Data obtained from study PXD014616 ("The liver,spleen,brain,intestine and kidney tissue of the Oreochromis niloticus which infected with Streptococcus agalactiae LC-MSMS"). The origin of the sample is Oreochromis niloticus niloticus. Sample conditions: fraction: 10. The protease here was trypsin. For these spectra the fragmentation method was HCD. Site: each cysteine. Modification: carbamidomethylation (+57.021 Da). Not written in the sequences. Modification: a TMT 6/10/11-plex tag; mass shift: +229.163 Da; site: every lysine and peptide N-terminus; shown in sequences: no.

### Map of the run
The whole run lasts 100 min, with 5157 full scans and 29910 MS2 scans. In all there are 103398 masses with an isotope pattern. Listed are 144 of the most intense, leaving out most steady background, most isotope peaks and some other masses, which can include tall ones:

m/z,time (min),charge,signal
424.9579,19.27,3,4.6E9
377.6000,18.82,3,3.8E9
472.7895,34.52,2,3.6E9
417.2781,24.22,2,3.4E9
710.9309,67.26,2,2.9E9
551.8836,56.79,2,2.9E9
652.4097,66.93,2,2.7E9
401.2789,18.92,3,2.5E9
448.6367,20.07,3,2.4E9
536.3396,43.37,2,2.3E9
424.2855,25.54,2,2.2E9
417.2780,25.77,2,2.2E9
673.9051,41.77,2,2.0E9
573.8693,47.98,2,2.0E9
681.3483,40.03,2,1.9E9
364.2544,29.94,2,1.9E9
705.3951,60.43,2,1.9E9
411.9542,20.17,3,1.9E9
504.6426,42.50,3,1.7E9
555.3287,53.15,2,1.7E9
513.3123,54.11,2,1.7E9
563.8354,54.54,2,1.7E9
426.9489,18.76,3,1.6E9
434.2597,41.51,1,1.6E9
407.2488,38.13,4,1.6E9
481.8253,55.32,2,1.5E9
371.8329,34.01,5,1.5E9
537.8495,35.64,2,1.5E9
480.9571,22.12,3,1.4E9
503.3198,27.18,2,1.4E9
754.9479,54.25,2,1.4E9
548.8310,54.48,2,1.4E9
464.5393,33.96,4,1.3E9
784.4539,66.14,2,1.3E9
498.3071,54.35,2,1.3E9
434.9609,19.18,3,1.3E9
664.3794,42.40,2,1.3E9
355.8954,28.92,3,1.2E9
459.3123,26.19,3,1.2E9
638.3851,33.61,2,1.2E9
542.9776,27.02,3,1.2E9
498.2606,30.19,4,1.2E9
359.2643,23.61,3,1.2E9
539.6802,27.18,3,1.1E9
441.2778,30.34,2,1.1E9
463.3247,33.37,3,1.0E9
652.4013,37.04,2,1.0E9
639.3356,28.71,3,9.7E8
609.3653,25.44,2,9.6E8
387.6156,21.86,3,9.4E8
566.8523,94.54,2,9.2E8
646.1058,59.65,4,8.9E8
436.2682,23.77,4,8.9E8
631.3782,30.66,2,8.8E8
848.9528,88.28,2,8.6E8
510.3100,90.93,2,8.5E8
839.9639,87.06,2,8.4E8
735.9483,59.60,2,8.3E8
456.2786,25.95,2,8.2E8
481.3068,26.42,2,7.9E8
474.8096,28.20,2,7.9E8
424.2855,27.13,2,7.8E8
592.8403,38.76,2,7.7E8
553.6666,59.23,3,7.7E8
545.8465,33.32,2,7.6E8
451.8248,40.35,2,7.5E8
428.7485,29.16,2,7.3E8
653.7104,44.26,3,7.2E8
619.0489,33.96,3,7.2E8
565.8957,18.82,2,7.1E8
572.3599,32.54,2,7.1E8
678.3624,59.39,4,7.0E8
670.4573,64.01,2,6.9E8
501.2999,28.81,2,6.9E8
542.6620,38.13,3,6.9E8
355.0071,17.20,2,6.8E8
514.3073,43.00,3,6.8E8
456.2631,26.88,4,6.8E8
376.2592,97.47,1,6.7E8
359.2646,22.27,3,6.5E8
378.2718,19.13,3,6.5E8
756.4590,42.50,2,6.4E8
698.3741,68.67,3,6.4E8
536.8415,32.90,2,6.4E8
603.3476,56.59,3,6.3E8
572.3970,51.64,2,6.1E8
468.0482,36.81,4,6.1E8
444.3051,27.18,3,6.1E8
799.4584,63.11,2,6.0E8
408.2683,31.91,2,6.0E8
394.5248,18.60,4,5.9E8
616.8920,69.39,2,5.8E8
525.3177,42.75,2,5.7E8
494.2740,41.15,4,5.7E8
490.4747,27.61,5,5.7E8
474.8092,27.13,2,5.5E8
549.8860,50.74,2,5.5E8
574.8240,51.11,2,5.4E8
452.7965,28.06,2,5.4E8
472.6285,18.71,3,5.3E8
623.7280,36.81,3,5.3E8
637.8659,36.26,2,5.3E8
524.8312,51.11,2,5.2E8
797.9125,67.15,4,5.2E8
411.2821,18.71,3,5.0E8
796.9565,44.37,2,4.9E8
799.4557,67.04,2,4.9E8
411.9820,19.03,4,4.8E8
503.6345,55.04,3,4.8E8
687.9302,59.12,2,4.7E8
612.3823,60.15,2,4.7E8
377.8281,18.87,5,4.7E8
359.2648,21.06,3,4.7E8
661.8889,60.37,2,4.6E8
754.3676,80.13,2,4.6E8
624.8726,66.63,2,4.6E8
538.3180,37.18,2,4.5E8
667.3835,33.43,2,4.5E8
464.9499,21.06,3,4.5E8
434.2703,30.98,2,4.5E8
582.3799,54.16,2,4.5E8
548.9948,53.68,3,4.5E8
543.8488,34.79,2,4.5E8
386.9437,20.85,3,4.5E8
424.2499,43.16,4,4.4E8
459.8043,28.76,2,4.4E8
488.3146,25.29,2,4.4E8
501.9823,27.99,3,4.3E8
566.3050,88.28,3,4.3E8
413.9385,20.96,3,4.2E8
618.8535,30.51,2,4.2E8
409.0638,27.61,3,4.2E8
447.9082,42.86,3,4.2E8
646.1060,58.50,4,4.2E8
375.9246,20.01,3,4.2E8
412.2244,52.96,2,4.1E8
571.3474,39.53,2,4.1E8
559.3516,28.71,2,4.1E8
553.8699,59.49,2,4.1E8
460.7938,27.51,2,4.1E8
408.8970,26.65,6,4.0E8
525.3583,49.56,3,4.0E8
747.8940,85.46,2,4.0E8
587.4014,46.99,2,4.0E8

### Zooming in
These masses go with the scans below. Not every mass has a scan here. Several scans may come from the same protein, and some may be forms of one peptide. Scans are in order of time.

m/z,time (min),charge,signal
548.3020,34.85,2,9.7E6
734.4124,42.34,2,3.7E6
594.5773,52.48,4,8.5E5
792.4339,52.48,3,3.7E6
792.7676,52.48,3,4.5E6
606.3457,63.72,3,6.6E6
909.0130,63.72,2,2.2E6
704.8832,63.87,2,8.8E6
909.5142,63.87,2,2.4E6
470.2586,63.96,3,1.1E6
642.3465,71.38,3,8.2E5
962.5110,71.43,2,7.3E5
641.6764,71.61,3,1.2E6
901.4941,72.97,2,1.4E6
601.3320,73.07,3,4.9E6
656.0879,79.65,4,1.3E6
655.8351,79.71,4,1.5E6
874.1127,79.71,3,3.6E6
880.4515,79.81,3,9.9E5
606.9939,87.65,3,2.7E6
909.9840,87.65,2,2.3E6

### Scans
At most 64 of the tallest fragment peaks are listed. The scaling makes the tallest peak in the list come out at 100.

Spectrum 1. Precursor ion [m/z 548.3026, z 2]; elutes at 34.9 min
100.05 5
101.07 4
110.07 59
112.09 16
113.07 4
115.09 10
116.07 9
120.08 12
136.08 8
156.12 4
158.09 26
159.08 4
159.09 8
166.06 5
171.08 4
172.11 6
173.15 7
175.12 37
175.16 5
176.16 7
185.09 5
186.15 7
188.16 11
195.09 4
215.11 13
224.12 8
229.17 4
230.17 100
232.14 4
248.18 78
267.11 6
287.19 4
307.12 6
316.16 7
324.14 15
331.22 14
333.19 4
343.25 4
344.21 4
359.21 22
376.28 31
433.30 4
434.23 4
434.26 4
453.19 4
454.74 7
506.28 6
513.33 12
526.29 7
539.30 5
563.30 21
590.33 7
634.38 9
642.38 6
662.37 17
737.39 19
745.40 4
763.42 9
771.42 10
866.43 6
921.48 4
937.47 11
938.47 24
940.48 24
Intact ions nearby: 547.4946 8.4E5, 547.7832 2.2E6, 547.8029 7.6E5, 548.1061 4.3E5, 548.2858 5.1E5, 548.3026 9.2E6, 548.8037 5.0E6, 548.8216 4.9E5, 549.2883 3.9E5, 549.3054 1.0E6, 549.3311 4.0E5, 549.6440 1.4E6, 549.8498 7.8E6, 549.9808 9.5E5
Plausible peptides:
* EFGVTTGR | very high
Protein: Adenylosuccinate synthetase (adssl, A0A669DXK1)
Peak annotations: 112.09: imm R-NH3, 120.08: imm F, 158.09: y1-NH3, 175.12: y1, 215.11: y2-NH3, 230.17: intact tag, 232.14: y2, 316.16: y3-NH3, 331.22: a1, 333.19: y3, 359.21: b1, 434.23: y4, 506.28: b2, 563.30: b3, 590.33: y6, 634.38: a4, 662.37: b4, 737.39: y7, 745.40: b5-H2O, 763.42: b5, 921.48: b7

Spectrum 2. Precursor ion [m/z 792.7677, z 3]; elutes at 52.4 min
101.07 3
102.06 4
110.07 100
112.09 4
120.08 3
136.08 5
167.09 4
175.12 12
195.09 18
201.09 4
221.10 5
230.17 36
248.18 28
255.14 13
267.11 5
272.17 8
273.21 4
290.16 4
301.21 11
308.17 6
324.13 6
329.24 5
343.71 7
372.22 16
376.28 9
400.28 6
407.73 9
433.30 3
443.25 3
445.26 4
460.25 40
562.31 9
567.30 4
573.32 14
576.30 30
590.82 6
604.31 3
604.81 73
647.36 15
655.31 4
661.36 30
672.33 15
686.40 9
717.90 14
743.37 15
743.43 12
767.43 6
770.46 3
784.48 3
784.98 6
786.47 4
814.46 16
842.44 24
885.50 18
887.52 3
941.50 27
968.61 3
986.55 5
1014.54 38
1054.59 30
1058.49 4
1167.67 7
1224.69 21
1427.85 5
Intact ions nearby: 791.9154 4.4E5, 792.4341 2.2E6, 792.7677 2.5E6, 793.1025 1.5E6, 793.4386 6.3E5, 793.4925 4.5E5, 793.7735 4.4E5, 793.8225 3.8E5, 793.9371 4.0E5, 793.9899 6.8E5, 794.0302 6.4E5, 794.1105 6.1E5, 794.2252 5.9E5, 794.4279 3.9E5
Plausible peptides:
* AGSQLGAAEHGIIVVAPDTSPR picked at isotope +1 | very high
Protein: S-formylglutathione hydrolase (ESD, A0A669DJU0)
Peak annotations: 101.07: imm Q, 102.06: imm E, 110.07: imm H, 112.09: imm R-NH3, 167.09: int(HG-CO), 175.12: y1, 195.09: int(HG), 201.09: int(AE), 230.17: intact tag, 255.14: y2-NH3, 267.11: int(EH), 272.17: y2, 273.21: a1, 301.21: b1, 308.17: int(HGI), 324.13: int(EHG), 445.26: b3, 460.25: y4, 567.30: b10-H2O++, 573.32: b4, 576.30: b10++, 604.81: b11++, 655.31: y6-NH3, 661.36: b12++, 672.33: y6, 686.40: b5, 717.90: b13++, 743.37: y7, 743.43: b6, 767.43: b14++, 786.47: a7, 814.46: b7, 842.44: y8, 885.50: b8, 941.50: y9, 986.55: a9, 1014.54: b9, 1054.59: y10, 1167.67: y11, 1224.69: y12

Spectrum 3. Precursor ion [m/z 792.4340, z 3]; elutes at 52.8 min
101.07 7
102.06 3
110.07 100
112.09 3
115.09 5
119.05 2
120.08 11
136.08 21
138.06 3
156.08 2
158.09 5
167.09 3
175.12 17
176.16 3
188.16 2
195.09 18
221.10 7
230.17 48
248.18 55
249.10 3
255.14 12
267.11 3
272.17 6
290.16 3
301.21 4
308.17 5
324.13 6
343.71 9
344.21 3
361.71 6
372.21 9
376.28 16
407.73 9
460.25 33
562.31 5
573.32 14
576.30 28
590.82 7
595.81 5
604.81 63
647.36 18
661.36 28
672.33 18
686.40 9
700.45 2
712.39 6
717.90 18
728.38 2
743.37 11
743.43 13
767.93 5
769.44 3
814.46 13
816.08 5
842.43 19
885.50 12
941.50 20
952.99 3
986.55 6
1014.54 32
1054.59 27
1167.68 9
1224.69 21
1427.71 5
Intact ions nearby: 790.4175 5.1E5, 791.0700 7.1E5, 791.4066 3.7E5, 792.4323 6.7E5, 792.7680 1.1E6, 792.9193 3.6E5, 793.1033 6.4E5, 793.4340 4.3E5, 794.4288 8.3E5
Plausible peptides:
* AGSQLGAAEHGIIVVAPDTSPR | very high
Protein: S-formylglutathione hydrolase (ESD, A0A669DJU0)
Peak annotations: 101.07: imm Q, 102.06: imm E, 110.07: imm H, 112.09: imm R-NH3, 158.09: y1-NH3, 167.09: int(HG-CO), 175.12: y1, 195.09: int(HG), 230.17: intact tag, 249.10: int(EH-H2O), 255.14: y2-NH3, 267.11: int(EH), 272.17: y2, 301.21: b1, 308.17: int(HGI), 324.13: int(EHG), 460.25: y4, 573.32: b4, 576.30: b10++, 595.81: b11-H2O++, 604.81: b11++, 661.36: b12++, 672.33: y6, 686.40: b5, 717.90: b13++, 743.37: y7, 743.43: b6, 814.46: b7, 842.43: y8, 885.50: b8, 941.50: y9, 986.55: a9, 1014.54: b9, 1054.59: y10, 1167.68: y11, 1224.69: y12

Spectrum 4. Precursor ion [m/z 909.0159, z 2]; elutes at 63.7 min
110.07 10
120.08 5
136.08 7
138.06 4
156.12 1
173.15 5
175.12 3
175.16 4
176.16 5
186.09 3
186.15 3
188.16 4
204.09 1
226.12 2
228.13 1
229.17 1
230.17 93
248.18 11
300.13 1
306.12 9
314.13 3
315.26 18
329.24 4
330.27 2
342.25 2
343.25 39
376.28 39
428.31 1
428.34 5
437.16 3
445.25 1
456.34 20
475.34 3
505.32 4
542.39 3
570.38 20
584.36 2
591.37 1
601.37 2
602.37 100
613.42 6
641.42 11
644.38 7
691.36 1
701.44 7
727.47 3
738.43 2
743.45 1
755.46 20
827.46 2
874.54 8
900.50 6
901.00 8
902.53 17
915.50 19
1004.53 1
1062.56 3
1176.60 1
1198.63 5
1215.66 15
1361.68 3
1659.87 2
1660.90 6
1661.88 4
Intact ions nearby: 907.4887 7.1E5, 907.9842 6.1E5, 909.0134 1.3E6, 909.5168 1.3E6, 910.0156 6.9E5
Plausible peptides:
* LINANFPTDPEK | very high
Protein: S-formylglutathione hydrolase (ESD, A0A669DJU0)
Peak annotations: 120.08: imm F, 186.09: int(NA), 228.13: int(IN), 230.17: intact tag, 300.13: int(NAN), 314.13: int(PTD), 315.26: a1, 343.25: b1, 376.28: y1, 428.34: a2, 456.34: b2, 505.32: y2, 542.39: a3, 570.38: b3, 584.36: y3-H2O, 602.37: y3, 613.42: a4, 641.42: b4, 727.47: a5, 738.43: b5-NH3, 755.46: b5, 874.54: a6, 900.50: p-NH3++, 901.00: p-NH3++ M+1, 902.53: b6, 915.50: y6, 1062.56: y7, 1198.63: b9-NH3, 1215.66: b9, 1361.68: y10

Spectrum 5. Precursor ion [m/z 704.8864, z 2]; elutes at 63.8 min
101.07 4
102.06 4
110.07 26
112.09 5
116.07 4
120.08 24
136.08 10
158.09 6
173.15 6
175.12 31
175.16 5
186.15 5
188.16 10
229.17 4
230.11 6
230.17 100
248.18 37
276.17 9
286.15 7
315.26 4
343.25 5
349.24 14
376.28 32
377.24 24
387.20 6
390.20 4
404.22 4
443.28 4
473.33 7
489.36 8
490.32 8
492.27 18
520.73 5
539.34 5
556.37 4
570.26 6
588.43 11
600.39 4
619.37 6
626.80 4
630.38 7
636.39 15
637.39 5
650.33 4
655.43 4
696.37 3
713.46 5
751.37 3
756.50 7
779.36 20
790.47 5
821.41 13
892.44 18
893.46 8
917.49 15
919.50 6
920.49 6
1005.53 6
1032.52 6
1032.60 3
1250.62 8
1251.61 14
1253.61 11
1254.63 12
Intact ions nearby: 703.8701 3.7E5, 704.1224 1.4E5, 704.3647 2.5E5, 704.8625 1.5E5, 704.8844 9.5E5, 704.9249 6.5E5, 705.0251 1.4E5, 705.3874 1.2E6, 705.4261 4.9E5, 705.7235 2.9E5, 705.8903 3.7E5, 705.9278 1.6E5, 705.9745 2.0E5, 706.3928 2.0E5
Plausible peptides:
* FDASELITQR | very high
Protein: Prohibitin (PHB1, I3IX27)
Peak annotations: 101.07: imm Q, 102.06: imm E, 112.09: imm R-NH3, 120.08: imm F, 158.09: y1-NH3, 175.12: y1, 230.17: intact tag, 286.15: y2-NH3, 349.24: a1, 377.24: b1, 387.20: y3-NH3, 404.22: y3, 492.27: b2, 630.38: y5, 650.33: b4, 696.37: p-NH3++, 779.36: b5, 892.44: b6, 917.49: y8, 1005.53: b7, 1032.52: y9

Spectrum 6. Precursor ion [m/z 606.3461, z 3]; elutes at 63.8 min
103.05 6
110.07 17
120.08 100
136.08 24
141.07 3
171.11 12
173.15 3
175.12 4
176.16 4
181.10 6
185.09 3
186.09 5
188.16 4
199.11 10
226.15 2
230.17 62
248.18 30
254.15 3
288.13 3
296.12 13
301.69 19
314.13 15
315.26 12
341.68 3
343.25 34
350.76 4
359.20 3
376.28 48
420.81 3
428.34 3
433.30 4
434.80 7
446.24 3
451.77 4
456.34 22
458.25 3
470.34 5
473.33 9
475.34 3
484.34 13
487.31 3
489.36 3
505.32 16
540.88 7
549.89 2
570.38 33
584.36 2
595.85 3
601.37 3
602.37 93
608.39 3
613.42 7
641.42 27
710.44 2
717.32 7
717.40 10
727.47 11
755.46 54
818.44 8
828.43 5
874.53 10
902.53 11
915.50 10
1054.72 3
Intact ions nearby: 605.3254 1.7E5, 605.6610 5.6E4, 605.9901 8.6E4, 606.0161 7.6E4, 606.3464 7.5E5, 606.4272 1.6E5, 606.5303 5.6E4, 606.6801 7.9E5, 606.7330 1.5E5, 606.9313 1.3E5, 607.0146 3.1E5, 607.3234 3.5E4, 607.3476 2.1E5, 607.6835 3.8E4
Same neutral mass as scan 4, in a different charge state and at about the same time. The peaks in common include scan 4's b3, b4, b5, b6, y1, y2, y3 and y6.
Plausible peptides:
* LINANFPTDPEK | very high
Protein: S-formylglutathione hydrolase (ESD, A0A669DJU0)
Peak annotations: 120.08: imm F, 171.11: int(PT-CO), 181.10: int(PT-H2O), 186.09: int(NA), 199.11: int(PT), 230.17: intact tag, 296.12: int(PTD-H2O), 301.69: y3++, 314.13: int(PTD), 315.26: a1, 343.25: b1, 359.20: y4++, 376.28: y1, 428.34: a2, 456.34: b2, 458.25: y6++, 487.31: y2-H2O, 505.32: y2, 570.38: b3, 584.36: y3-H2O, 602.37: y3, 613.42: a4, 641.42: b4, 717.40: y4, 727.47: a5, 755.46: b5, 818.44: y5, 874.53: a6, 902.53: b6, 915.50: y6

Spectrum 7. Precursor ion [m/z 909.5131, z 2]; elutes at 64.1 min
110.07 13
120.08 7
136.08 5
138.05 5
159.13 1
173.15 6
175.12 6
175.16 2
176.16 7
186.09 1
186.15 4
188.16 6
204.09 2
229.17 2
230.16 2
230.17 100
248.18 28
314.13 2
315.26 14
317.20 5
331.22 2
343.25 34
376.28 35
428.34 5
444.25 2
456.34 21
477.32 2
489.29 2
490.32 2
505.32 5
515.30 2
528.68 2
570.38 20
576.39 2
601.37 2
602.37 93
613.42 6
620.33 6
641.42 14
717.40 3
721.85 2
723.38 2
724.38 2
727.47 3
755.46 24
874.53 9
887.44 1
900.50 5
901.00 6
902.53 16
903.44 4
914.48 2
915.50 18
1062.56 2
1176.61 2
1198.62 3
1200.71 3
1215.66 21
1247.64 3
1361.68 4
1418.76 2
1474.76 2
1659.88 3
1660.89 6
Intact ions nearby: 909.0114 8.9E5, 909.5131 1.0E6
Plausible peptides:
* LINANFPTDPEK picked at isotope +1 | very high
Protein: S-formylglutathione hydrolase (ESD, A0A669DJU0)
Peak annotations: 120.08: imm F, 186.09: int(NA), 230.17: intact tag, 314.13: int(PTD), 315.26: a1, 343.25: b1, 376.28: y1, 428.34: a2, 456.34: b2, 505.32: y2, 570.38: b3, 602.37: y3, 613.42: a4, 641.42: b4, 717.40: y4, 727.47: a5, 755.46: b5, 874.53: a6, 900.50: p-NH3++, 901.00: p-NH3++ M+1, 902.53: b6, 915.50: y6, 1062.56: y7, 1176.61: y8, 1198.62: b9-NH3, 1215.66: b9, 1247.64: y9, 1361.68: y10, 1474.76: y11

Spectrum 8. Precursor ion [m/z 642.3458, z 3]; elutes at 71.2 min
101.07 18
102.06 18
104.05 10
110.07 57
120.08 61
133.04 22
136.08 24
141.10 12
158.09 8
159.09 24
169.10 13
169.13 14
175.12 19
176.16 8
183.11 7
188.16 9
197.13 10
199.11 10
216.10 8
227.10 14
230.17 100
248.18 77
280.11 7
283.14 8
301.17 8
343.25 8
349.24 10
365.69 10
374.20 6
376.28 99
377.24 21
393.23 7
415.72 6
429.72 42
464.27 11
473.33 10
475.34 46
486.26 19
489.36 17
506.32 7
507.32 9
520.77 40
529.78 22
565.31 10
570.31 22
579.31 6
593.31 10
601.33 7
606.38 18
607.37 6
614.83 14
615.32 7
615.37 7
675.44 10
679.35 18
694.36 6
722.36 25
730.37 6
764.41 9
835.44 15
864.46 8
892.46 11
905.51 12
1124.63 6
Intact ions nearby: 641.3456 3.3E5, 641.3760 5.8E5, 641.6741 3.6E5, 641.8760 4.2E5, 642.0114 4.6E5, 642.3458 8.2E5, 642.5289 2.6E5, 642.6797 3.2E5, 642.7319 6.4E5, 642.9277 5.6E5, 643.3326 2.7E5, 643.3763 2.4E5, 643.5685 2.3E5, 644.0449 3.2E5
Plausible peptides:
* SFEELPVQAQNYIR picked at isotope +2 | high
Protein: Adenylosuccinate synthetase (adssl, A0A669DXK1)
Peak annotations: 101.07: imm Q, 102.06: imm E, 120.08: imm F, 136.08: imm Y, 158.09: y1-NH3, 175.12: y1, 230.17: intact tag, 464.27: b2, 565.31: y4, 593.31: b3, 694.36: a4, 722.36: b4, 764.41: y6, 835.44: b5, 892.46: y7

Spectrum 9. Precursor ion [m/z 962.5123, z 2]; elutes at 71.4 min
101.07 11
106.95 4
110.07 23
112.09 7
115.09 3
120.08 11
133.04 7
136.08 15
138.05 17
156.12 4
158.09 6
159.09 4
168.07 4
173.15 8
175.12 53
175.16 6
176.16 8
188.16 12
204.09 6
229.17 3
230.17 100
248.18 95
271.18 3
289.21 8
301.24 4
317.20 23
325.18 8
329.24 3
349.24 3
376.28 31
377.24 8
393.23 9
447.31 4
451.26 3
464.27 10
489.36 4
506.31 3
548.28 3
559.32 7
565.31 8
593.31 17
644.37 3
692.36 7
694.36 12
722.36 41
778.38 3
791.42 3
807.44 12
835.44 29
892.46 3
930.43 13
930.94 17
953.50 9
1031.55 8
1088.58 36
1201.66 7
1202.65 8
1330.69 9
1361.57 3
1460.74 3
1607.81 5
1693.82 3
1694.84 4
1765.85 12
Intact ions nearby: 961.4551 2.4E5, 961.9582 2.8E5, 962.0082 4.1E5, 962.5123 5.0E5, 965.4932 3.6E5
Plausible peptides:
* SFEELPVQAQNYIR picked at isotope +1 | very high
Protein: Adenylosuccinate synthetase (adssl, A0A669DXK1)
Peak annotations: 101.07: imm Q, 112.09: imm R-NH3, 120.08: imm F, 136.08: imm Y, 158.09: y1-NH3, 175.12: y1, 230.17: intact tag, 271.18: y2-NH3, 289.21: a1, 317.20: b1, 325.18: int(PVQ), 451.26: y3, 464.27: b2, 548.28: y4-NH3, 565.31: y4, 593.31: b3, 694.36: a4, 722.36: b4, 835.44: b5, 892.46: y7, 953.50: p-NH3++, 1031.55: b7, 1088.58: y9, 1201.66: y10, 1202.65: y10 M+1, 1330.69: y11

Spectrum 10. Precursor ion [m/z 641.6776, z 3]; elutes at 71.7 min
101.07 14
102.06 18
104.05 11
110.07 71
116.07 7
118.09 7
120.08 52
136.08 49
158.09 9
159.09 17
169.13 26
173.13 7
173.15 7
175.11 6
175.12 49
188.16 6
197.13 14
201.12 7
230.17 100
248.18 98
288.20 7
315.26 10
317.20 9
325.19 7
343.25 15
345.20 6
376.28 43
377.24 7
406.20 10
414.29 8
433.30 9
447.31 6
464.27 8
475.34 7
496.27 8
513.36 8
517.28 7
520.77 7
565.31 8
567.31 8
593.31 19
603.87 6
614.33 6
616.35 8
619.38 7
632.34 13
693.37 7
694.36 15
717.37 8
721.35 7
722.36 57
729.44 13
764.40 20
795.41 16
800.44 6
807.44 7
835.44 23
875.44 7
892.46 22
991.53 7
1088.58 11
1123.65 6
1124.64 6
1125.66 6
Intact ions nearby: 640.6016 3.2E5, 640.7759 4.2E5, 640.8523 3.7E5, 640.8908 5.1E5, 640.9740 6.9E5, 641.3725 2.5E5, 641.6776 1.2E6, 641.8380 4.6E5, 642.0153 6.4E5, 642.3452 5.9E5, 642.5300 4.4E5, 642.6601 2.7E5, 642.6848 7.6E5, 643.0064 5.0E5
Plausible peptides:
* SFEELPVQAQNYIR | very high
Protein: Adenylosuccinate synthetase (adssl, A0A669DXK1)
Peak annotations: 101.07: imm Q, 102.06: imm E, 120.08: imm F, 136.08: imm Y, 158.09: y1-NH3, 175.12: y1, 230.17: intact tag, 288.20: y2, 317.20: b1, 325.19: int(PVQ), 464.27: b2, 496.27: y8++, 565.31: y4, 593.31: b3, 693.37: y5, 694.36: a4, 722.36: b4, 764.40: y6, 795.41: y13-NH3++, 807.44: a5, 835.44: b5, 875.44: y7-NH3, 892.46: y7, 991.53: y8, 1088.58: y9

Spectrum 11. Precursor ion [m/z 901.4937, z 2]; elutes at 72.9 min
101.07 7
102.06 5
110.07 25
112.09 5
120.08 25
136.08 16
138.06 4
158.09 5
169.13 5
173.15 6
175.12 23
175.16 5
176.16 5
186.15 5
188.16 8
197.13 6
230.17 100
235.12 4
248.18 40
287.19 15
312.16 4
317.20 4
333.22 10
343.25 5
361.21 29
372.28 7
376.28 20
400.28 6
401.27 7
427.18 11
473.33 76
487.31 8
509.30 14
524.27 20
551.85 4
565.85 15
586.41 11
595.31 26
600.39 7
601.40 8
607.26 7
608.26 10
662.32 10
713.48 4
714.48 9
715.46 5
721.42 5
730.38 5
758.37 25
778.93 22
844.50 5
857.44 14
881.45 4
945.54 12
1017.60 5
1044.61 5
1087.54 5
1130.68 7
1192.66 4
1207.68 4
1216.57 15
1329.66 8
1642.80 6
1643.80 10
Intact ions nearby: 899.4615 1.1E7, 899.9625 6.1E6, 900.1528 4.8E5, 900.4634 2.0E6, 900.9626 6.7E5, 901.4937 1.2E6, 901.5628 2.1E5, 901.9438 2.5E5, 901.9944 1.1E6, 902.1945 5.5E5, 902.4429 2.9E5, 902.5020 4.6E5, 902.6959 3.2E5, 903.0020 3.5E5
Plausible peptides:
* MYAYVTEELPK | very high
Protein: S-formylglutathione hydrolase (ESD, A0A669DJU0)
Peak annotations: 102.06: imm E, 136.08: imm Y, 230.17: intact tag, 333.22: a1, 361.21: b1, 376.28: y1, 473.33: y2, 524.27: b2, 586.41: y3, 595.31: b3, 730.38: a4, 758.37: b4, 844.50: y5, 857.44: b5, 945.54: y6, 1044.61: y7, 1087.54: b7, 1207.68: y8, 1216.57: b8, 1329.66: b9

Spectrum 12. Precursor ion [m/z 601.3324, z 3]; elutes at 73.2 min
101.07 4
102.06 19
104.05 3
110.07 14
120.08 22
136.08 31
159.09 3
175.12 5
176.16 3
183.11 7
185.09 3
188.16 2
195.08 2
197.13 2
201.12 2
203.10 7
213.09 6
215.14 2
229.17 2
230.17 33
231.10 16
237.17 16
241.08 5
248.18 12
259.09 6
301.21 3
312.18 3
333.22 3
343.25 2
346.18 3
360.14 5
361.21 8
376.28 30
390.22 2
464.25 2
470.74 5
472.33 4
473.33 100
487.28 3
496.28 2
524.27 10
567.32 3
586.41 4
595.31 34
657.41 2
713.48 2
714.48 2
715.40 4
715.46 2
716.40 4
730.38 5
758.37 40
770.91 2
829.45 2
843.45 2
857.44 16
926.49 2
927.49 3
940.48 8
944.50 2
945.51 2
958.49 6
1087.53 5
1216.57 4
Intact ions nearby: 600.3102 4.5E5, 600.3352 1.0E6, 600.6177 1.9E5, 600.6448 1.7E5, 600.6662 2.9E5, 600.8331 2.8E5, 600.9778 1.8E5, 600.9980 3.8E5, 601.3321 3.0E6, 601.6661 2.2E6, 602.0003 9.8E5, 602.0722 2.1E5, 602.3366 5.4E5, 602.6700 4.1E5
The same neutral mass as scan 11, at another charge and at about the same time. The peaks in common include scan 11's b3, b4, b5, b7, b8, y1, y2 and y3.
Plausible peptides:
* MYAYVTEELPK | very high
Protein: S-formylglutathione hydrolase (ESD, A0A669DJU0)
Peak annotations: 102.06: imm E, 104.05: imm M, 136.08: imm Y, 183.11: int(VT-H2O), 201.12: int(VT), 203.10: int(TE-CO), 213.09: int(TE-H2O), 230.17: intact tag, 231.10: int(TE), 237.17: y2++, 241.08: int(EE-H2O), 259.09: int(EE), 333.22: a1, 360.14: int(TEE), 361.21: b1, 376.28: y1, 473.33: y2, 496.28: a2, 524.27: b2, 567.32: a3, 586.41: y3, 595.31: b3, 715.46: y4, 730.38: a4, 758.37: b4, 829.45: a5, 857.44: b5, 940.48: b6-H2O, 958.49: b6, 1087.53: b7, 1216.57: b8

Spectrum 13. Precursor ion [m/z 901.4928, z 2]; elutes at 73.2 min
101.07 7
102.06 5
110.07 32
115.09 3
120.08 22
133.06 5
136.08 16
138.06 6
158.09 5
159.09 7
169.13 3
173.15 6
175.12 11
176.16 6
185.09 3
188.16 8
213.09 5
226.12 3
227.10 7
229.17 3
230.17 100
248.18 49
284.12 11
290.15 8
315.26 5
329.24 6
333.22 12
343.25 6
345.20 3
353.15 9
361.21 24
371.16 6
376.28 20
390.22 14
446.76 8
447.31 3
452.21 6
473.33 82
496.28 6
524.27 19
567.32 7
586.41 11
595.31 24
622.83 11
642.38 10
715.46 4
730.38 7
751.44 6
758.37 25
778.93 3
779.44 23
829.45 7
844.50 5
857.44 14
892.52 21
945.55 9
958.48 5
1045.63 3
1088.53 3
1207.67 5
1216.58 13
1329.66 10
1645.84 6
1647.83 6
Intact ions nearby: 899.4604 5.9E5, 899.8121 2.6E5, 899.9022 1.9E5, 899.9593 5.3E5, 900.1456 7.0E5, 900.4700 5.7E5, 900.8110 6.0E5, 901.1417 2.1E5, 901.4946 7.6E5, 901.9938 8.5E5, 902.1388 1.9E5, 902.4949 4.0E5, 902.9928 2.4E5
Same precursor as scan 11 and at about the same time. Recurring here: that scan's b8, b9, y1, y2, y3, y5, y6 and y8.
Plausible peptides:
* MYAYVTEELPK | very high
Protein: S-formylglutathione hydrolase (ESD, A0A669DJU0)
Peak annotations: 102.06: imm E, 136.08: imm Y, 230.17: intact tag, 333.22: a1, 361.21: b1, 376.28: y1, 473.33: y2, 496.28: a2, 524.27: b2, 567.32: a3, 586.41: y3, 595.31: b3, 715.46: y4, 730.38: a4, 758.37: b4, 844.50: y5, 857.44: b5, 945.55: y6, 958.48: b6, 1207.67: y8, 1216.58: b8, 1329.66: b9

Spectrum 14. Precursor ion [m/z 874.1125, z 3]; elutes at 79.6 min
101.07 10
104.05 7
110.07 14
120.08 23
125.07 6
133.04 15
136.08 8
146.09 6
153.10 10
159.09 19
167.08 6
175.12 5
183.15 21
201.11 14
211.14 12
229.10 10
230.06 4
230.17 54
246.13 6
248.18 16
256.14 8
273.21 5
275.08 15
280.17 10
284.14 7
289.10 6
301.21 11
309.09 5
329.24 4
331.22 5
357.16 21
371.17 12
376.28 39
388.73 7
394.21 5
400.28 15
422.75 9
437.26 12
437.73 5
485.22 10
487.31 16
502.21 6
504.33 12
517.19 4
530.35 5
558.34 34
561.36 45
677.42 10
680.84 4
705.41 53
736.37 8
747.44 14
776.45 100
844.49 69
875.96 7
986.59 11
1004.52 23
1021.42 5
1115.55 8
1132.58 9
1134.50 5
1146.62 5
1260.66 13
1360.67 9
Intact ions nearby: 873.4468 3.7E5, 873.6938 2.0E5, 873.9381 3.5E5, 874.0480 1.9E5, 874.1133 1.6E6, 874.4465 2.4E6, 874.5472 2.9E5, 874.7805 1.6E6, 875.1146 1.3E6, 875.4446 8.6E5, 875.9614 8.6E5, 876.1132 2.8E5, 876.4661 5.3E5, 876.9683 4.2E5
Plausible peptides:
* AVSAFAPICNPMQCPWGQK | very high
Protein: S-formylglutathione hydrolase (ESD, A0A669DJU0)
Peak annotations: 101.07: imm Q, 104.05: imm M, 120.08: imm F, 133.04: imm C(cam), 159.09: imm W, 183.15: int(PI-CO), 201.11: int(PM-CO), 211.14: int(PI), 229.10: int(PM), 230.17: intact tag, 256.14: int(PW-CO), 273.21: a1, 275.08: int(CN), 284.14: int(PW), 289.10: int(QC), 301.21: b1, 357.16: int(PMQ), 371.17: int(PIC), 376.28: y1, 400.28: b2, 422.75: y5++, 485.22: int(PICN), 487.31: b3, 504.33: y2, 517.19: int(PMQC), 530.35: a4, 558.34: b4, 561.36: y3, 677.42: a5, 680.84: y9++, 705.41: b5, 747.44: y4, 776.45: b6, 844.49: y5, 986.59: b8, 1004.52: y6, 1115.55: y7-NH3, 1132.58: y7, 1146.62: b9, 1260.66: b10, 1360.67: y9

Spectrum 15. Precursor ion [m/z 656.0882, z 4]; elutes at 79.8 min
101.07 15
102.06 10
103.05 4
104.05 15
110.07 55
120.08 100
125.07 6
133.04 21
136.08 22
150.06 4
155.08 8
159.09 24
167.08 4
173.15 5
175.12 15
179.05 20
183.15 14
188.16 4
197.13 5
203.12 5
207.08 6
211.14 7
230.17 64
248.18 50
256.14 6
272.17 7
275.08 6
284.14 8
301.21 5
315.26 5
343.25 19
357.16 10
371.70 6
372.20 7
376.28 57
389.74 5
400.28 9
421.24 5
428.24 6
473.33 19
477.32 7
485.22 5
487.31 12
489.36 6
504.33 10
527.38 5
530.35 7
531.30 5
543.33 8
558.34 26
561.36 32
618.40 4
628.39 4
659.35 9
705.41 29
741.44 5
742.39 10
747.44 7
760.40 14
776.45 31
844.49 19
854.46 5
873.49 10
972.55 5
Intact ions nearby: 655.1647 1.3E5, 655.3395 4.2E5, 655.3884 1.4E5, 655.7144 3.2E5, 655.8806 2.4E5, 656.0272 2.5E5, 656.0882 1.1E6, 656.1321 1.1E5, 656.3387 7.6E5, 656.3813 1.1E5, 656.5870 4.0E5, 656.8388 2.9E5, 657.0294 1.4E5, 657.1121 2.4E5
Plausible peptides:
* AVSAFAPICNPMQCPWGQK picked at isotope +1 | high
Protein: S-formylglutathione hydrolase (ESD, A0A669DJU0)
Peak annotations: 101.07: imm Q, 104.05: imm M, 120.08: imm F, 133.04: imm C(cam), 159.09: imm W, 183.15: int(PI-CO), 211.14: int(PI), 230.17: intact tag, 256.14: int(PW-CO), 275.08: int(CN), 284.14: int(PW), 301.21: b1, 357.16: int(PMQ), 376.28: y1, 400.28: b2, 485.22: int(PICN), 487.31: b3, 504.33: y2, 530.35: a4, 558.34: b4, 561.36: y3, 705.41: b5, 747.44: y4, 776.45: b6, 844.49: y5

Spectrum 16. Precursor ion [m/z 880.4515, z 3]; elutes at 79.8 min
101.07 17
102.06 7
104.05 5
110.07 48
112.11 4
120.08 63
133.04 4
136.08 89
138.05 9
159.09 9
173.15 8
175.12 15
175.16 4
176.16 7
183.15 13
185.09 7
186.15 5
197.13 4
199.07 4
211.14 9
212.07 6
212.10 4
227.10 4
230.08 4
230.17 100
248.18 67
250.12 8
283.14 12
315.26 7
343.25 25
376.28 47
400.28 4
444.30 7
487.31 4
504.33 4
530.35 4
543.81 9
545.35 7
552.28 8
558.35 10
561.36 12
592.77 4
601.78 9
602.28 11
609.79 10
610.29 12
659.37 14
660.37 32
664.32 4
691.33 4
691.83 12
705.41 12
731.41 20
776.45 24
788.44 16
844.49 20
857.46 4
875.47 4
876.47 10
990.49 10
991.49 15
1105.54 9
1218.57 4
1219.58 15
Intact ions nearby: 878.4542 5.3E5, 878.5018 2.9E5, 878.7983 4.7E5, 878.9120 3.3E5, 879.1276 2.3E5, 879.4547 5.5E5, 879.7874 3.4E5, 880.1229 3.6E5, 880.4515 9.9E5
Plausible peptides:
* AVSAFAPICNPM[+15.9949]QCPWGQK picked at isotope +3 | moderate
* AVSAFAPICNP[+15.9949]MQCPWGQK picked at isotope +3 | very low
* AVSAFAP[+15.9949]ICNPMQCPWGQK picked at isotope +3 | very low
Protein: S-formylglutathione hydrolase (ESD, A0A669DJU0)
Peak annotations under the best match: 101.07: imm Q, 104.05: imm M, 120.08: imm F, 133.04: imm C(cam), 159.09: imm W, 230.17: intact tag, 376.28: y1, 400.28: b2, 487.31: b3, 504.33: y2, 530.35: a4, 558.35: b4, 561.36: y3, 705.41: b5, 776.45: b6, 844.49: y5

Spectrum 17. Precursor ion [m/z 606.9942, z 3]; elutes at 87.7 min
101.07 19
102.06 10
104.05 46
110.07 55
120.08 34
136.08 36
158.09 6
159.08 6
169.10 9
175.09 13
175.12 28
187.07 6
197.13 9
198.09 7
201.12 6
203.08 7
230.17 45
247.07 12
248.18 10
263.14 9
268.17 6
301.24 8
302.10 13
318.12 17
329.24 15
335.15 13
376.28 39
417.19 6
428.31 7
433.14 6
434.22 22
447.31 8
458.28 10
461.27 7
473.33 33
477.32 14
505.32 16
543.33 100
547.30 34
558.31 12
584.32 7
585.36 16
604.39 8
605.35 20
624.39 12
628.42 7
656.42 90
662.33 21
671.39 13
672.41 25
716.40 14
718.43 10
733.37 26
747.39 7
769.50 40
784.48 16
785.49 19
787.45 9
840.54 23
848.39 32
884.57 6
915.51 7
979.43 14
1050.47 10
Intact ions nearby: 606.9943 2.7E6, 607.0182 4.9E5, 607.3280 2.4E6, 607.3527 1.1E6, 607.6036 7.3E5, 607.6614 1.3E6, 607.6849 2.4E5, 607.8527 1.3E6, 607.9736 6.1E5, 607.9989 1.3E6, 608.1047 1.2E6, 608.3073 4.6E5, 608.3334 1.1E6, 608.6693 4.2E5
Plausible peptides:
* VVDLLAMDADIVCR | very high
Protein: Adenylosuccinate synthetase (adssl, A0A669DXK1)
Peak annotations: 104.05: imm M, 158.09: y1-NH3, 159.08: int(DA-CO), 175.09: int(AM-CO), 175.12: y1, 187.07: int(DA), 203.08: int(AM), 230.17: intact tag, 247.07: int(MD), 301.24: a1, 302.10: int(DAD), 318.12: y2-NH3, 329.24: b1, 335.15: y2, 417.19: y3-NH3, 428.31: b2, 433.14: int(MDAD), 434.22: y3, 543.33: b3, 547.30: y4, 628.42: a4, 656.42: b4, 662.33: y5, 733.37: y6, 769.50: b5, 840.54: b6, 848.39: y7, 979.43: y8, 1050.47: y9

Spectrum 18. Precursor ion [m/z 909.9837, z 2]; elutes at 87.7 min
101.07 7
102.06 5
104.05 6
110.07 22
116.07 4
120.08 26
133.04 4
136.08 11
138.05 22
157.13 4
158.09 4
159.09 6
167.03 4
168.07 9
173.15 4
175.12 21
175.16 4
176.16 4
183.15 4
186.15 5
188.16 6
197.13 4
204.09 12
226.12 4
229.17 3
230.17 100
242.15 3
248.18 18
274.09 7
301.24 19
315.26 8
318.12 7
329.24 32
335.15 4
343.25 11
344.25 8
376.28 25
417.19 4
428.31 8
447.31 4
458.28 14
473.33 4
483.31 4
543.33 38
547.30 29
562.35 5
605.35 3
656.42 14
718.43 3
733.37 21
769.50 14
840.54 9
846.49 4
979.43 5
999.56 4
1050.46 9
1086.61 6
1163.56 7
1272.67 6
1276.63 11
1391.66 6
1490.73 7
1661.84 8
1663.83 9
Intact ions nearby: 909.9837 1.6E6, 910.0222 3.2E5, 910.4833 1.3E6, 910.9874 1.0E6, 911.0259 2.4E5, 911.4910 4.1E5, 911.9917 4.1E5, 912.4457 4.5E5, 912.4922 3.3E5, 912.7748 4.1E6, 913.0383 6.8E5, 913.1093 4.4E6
Same neutral mass as scan 17, at another charge and at about the same time. Recurring here: that scan's b5, b6, y1, y2, y4, y6, y8 and y9.
Plausible peptides:
* VVDLLAMDADIVCR | very high
Protein: Adenylosuccinate synthetase (adssl, A0A669DXK1)
Peak annotations: 104.05: imm M, 133.04: imm C(cam), 158.09: y1-NH3, 175.12: y1, 230.17: intact tag, 301.24: a1, 318.12: y2-NH3, 329.24: b1, 335.15: y2, 417.19: y3-NH3, 428.31: b2, 543.33: b3, 547.30: y4, 656.42: b4, 733.37: y6, 769.50: b5, 840.54: b6, 979.43: y8, 1050.46: y9, 1086.61: b8, 1163.56: y10, 1272.67: b10, 1276.63: y11, 1391.66: y12, 1490.73: y13

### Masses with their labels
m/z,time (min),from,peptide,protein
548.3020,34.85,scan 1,EFGVTTGR,adssl
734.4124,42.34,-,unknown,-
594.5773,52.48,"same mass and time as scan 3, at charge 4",AGSQLGAAEHGIIVVAPDTSPR,ESD
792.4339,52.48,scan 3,AGSQLGAAEHGIIVVAPDTSPR,ESD
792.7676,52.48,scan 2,AGSQLGAAEHGIIVVAPDTSPR picked at isotope +1,ESD
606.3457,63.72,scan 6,LINANFPTDPEK,ESD
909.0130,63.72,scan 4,LINANFPTDPEK,ESD
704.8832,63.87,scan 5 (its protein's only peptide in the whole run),FDASELITQR,PHB1 (rests on one peptide)
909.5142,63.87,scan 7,LINANFPTDPEK picked at isotope +1,ESD
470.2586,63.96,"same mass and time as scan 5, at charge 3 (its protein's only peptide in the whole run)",FDASELITQR,PHB1 (rests on one peptide)
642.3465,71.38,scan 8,SFEELPVQAQNYIR picked at isotope +2,adssl
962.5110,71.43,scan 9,SFEELPVQAQNYIR picked at isotope +1,adssl
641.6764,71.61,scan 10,SFEELPVQAQNYIR,adssl
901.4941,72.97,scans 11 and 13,MYAYVTEELPK,ESD
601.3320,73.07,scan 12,MYAYVTEELPK,ESD
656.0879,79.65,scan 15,AVSAFAPICNPMQCPWGQK picked at isotope +1,ESD
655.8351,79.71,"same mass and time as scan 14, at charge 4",AVSAFAPICNPMQCPWGQK,ESD
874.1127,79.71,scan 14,AVSAFAPICNPMQCPWGQK,ESD
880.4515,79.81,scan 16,AVSAFAPICNPM[+15.9949]QCPWGQK picked at isotope +3 (site uncertain),ESD
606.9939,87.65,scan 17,VVDLLAMDADIVCR,adssl
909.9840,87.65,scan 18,VVDLLAMDADIVCR,adssl

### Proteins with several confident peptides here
- Scans 1, 8, 9, 10, 17 and 18: 3 peptides of Adenylosuccinate synthetase (adssl, A0A669DXK1). These scans cover residues 107-120, 388-395 and 478-491 of its 517 residues.
- Scans 2, 3, 4, 6, 7, 11, 12, 13, 14, 15 and 16: 4 peptides of S-formylglutathione hydrolase (ESD, A0A669DJU0). These scans cover residues 101-122, 156-178 and 204-222 of its 318 residues.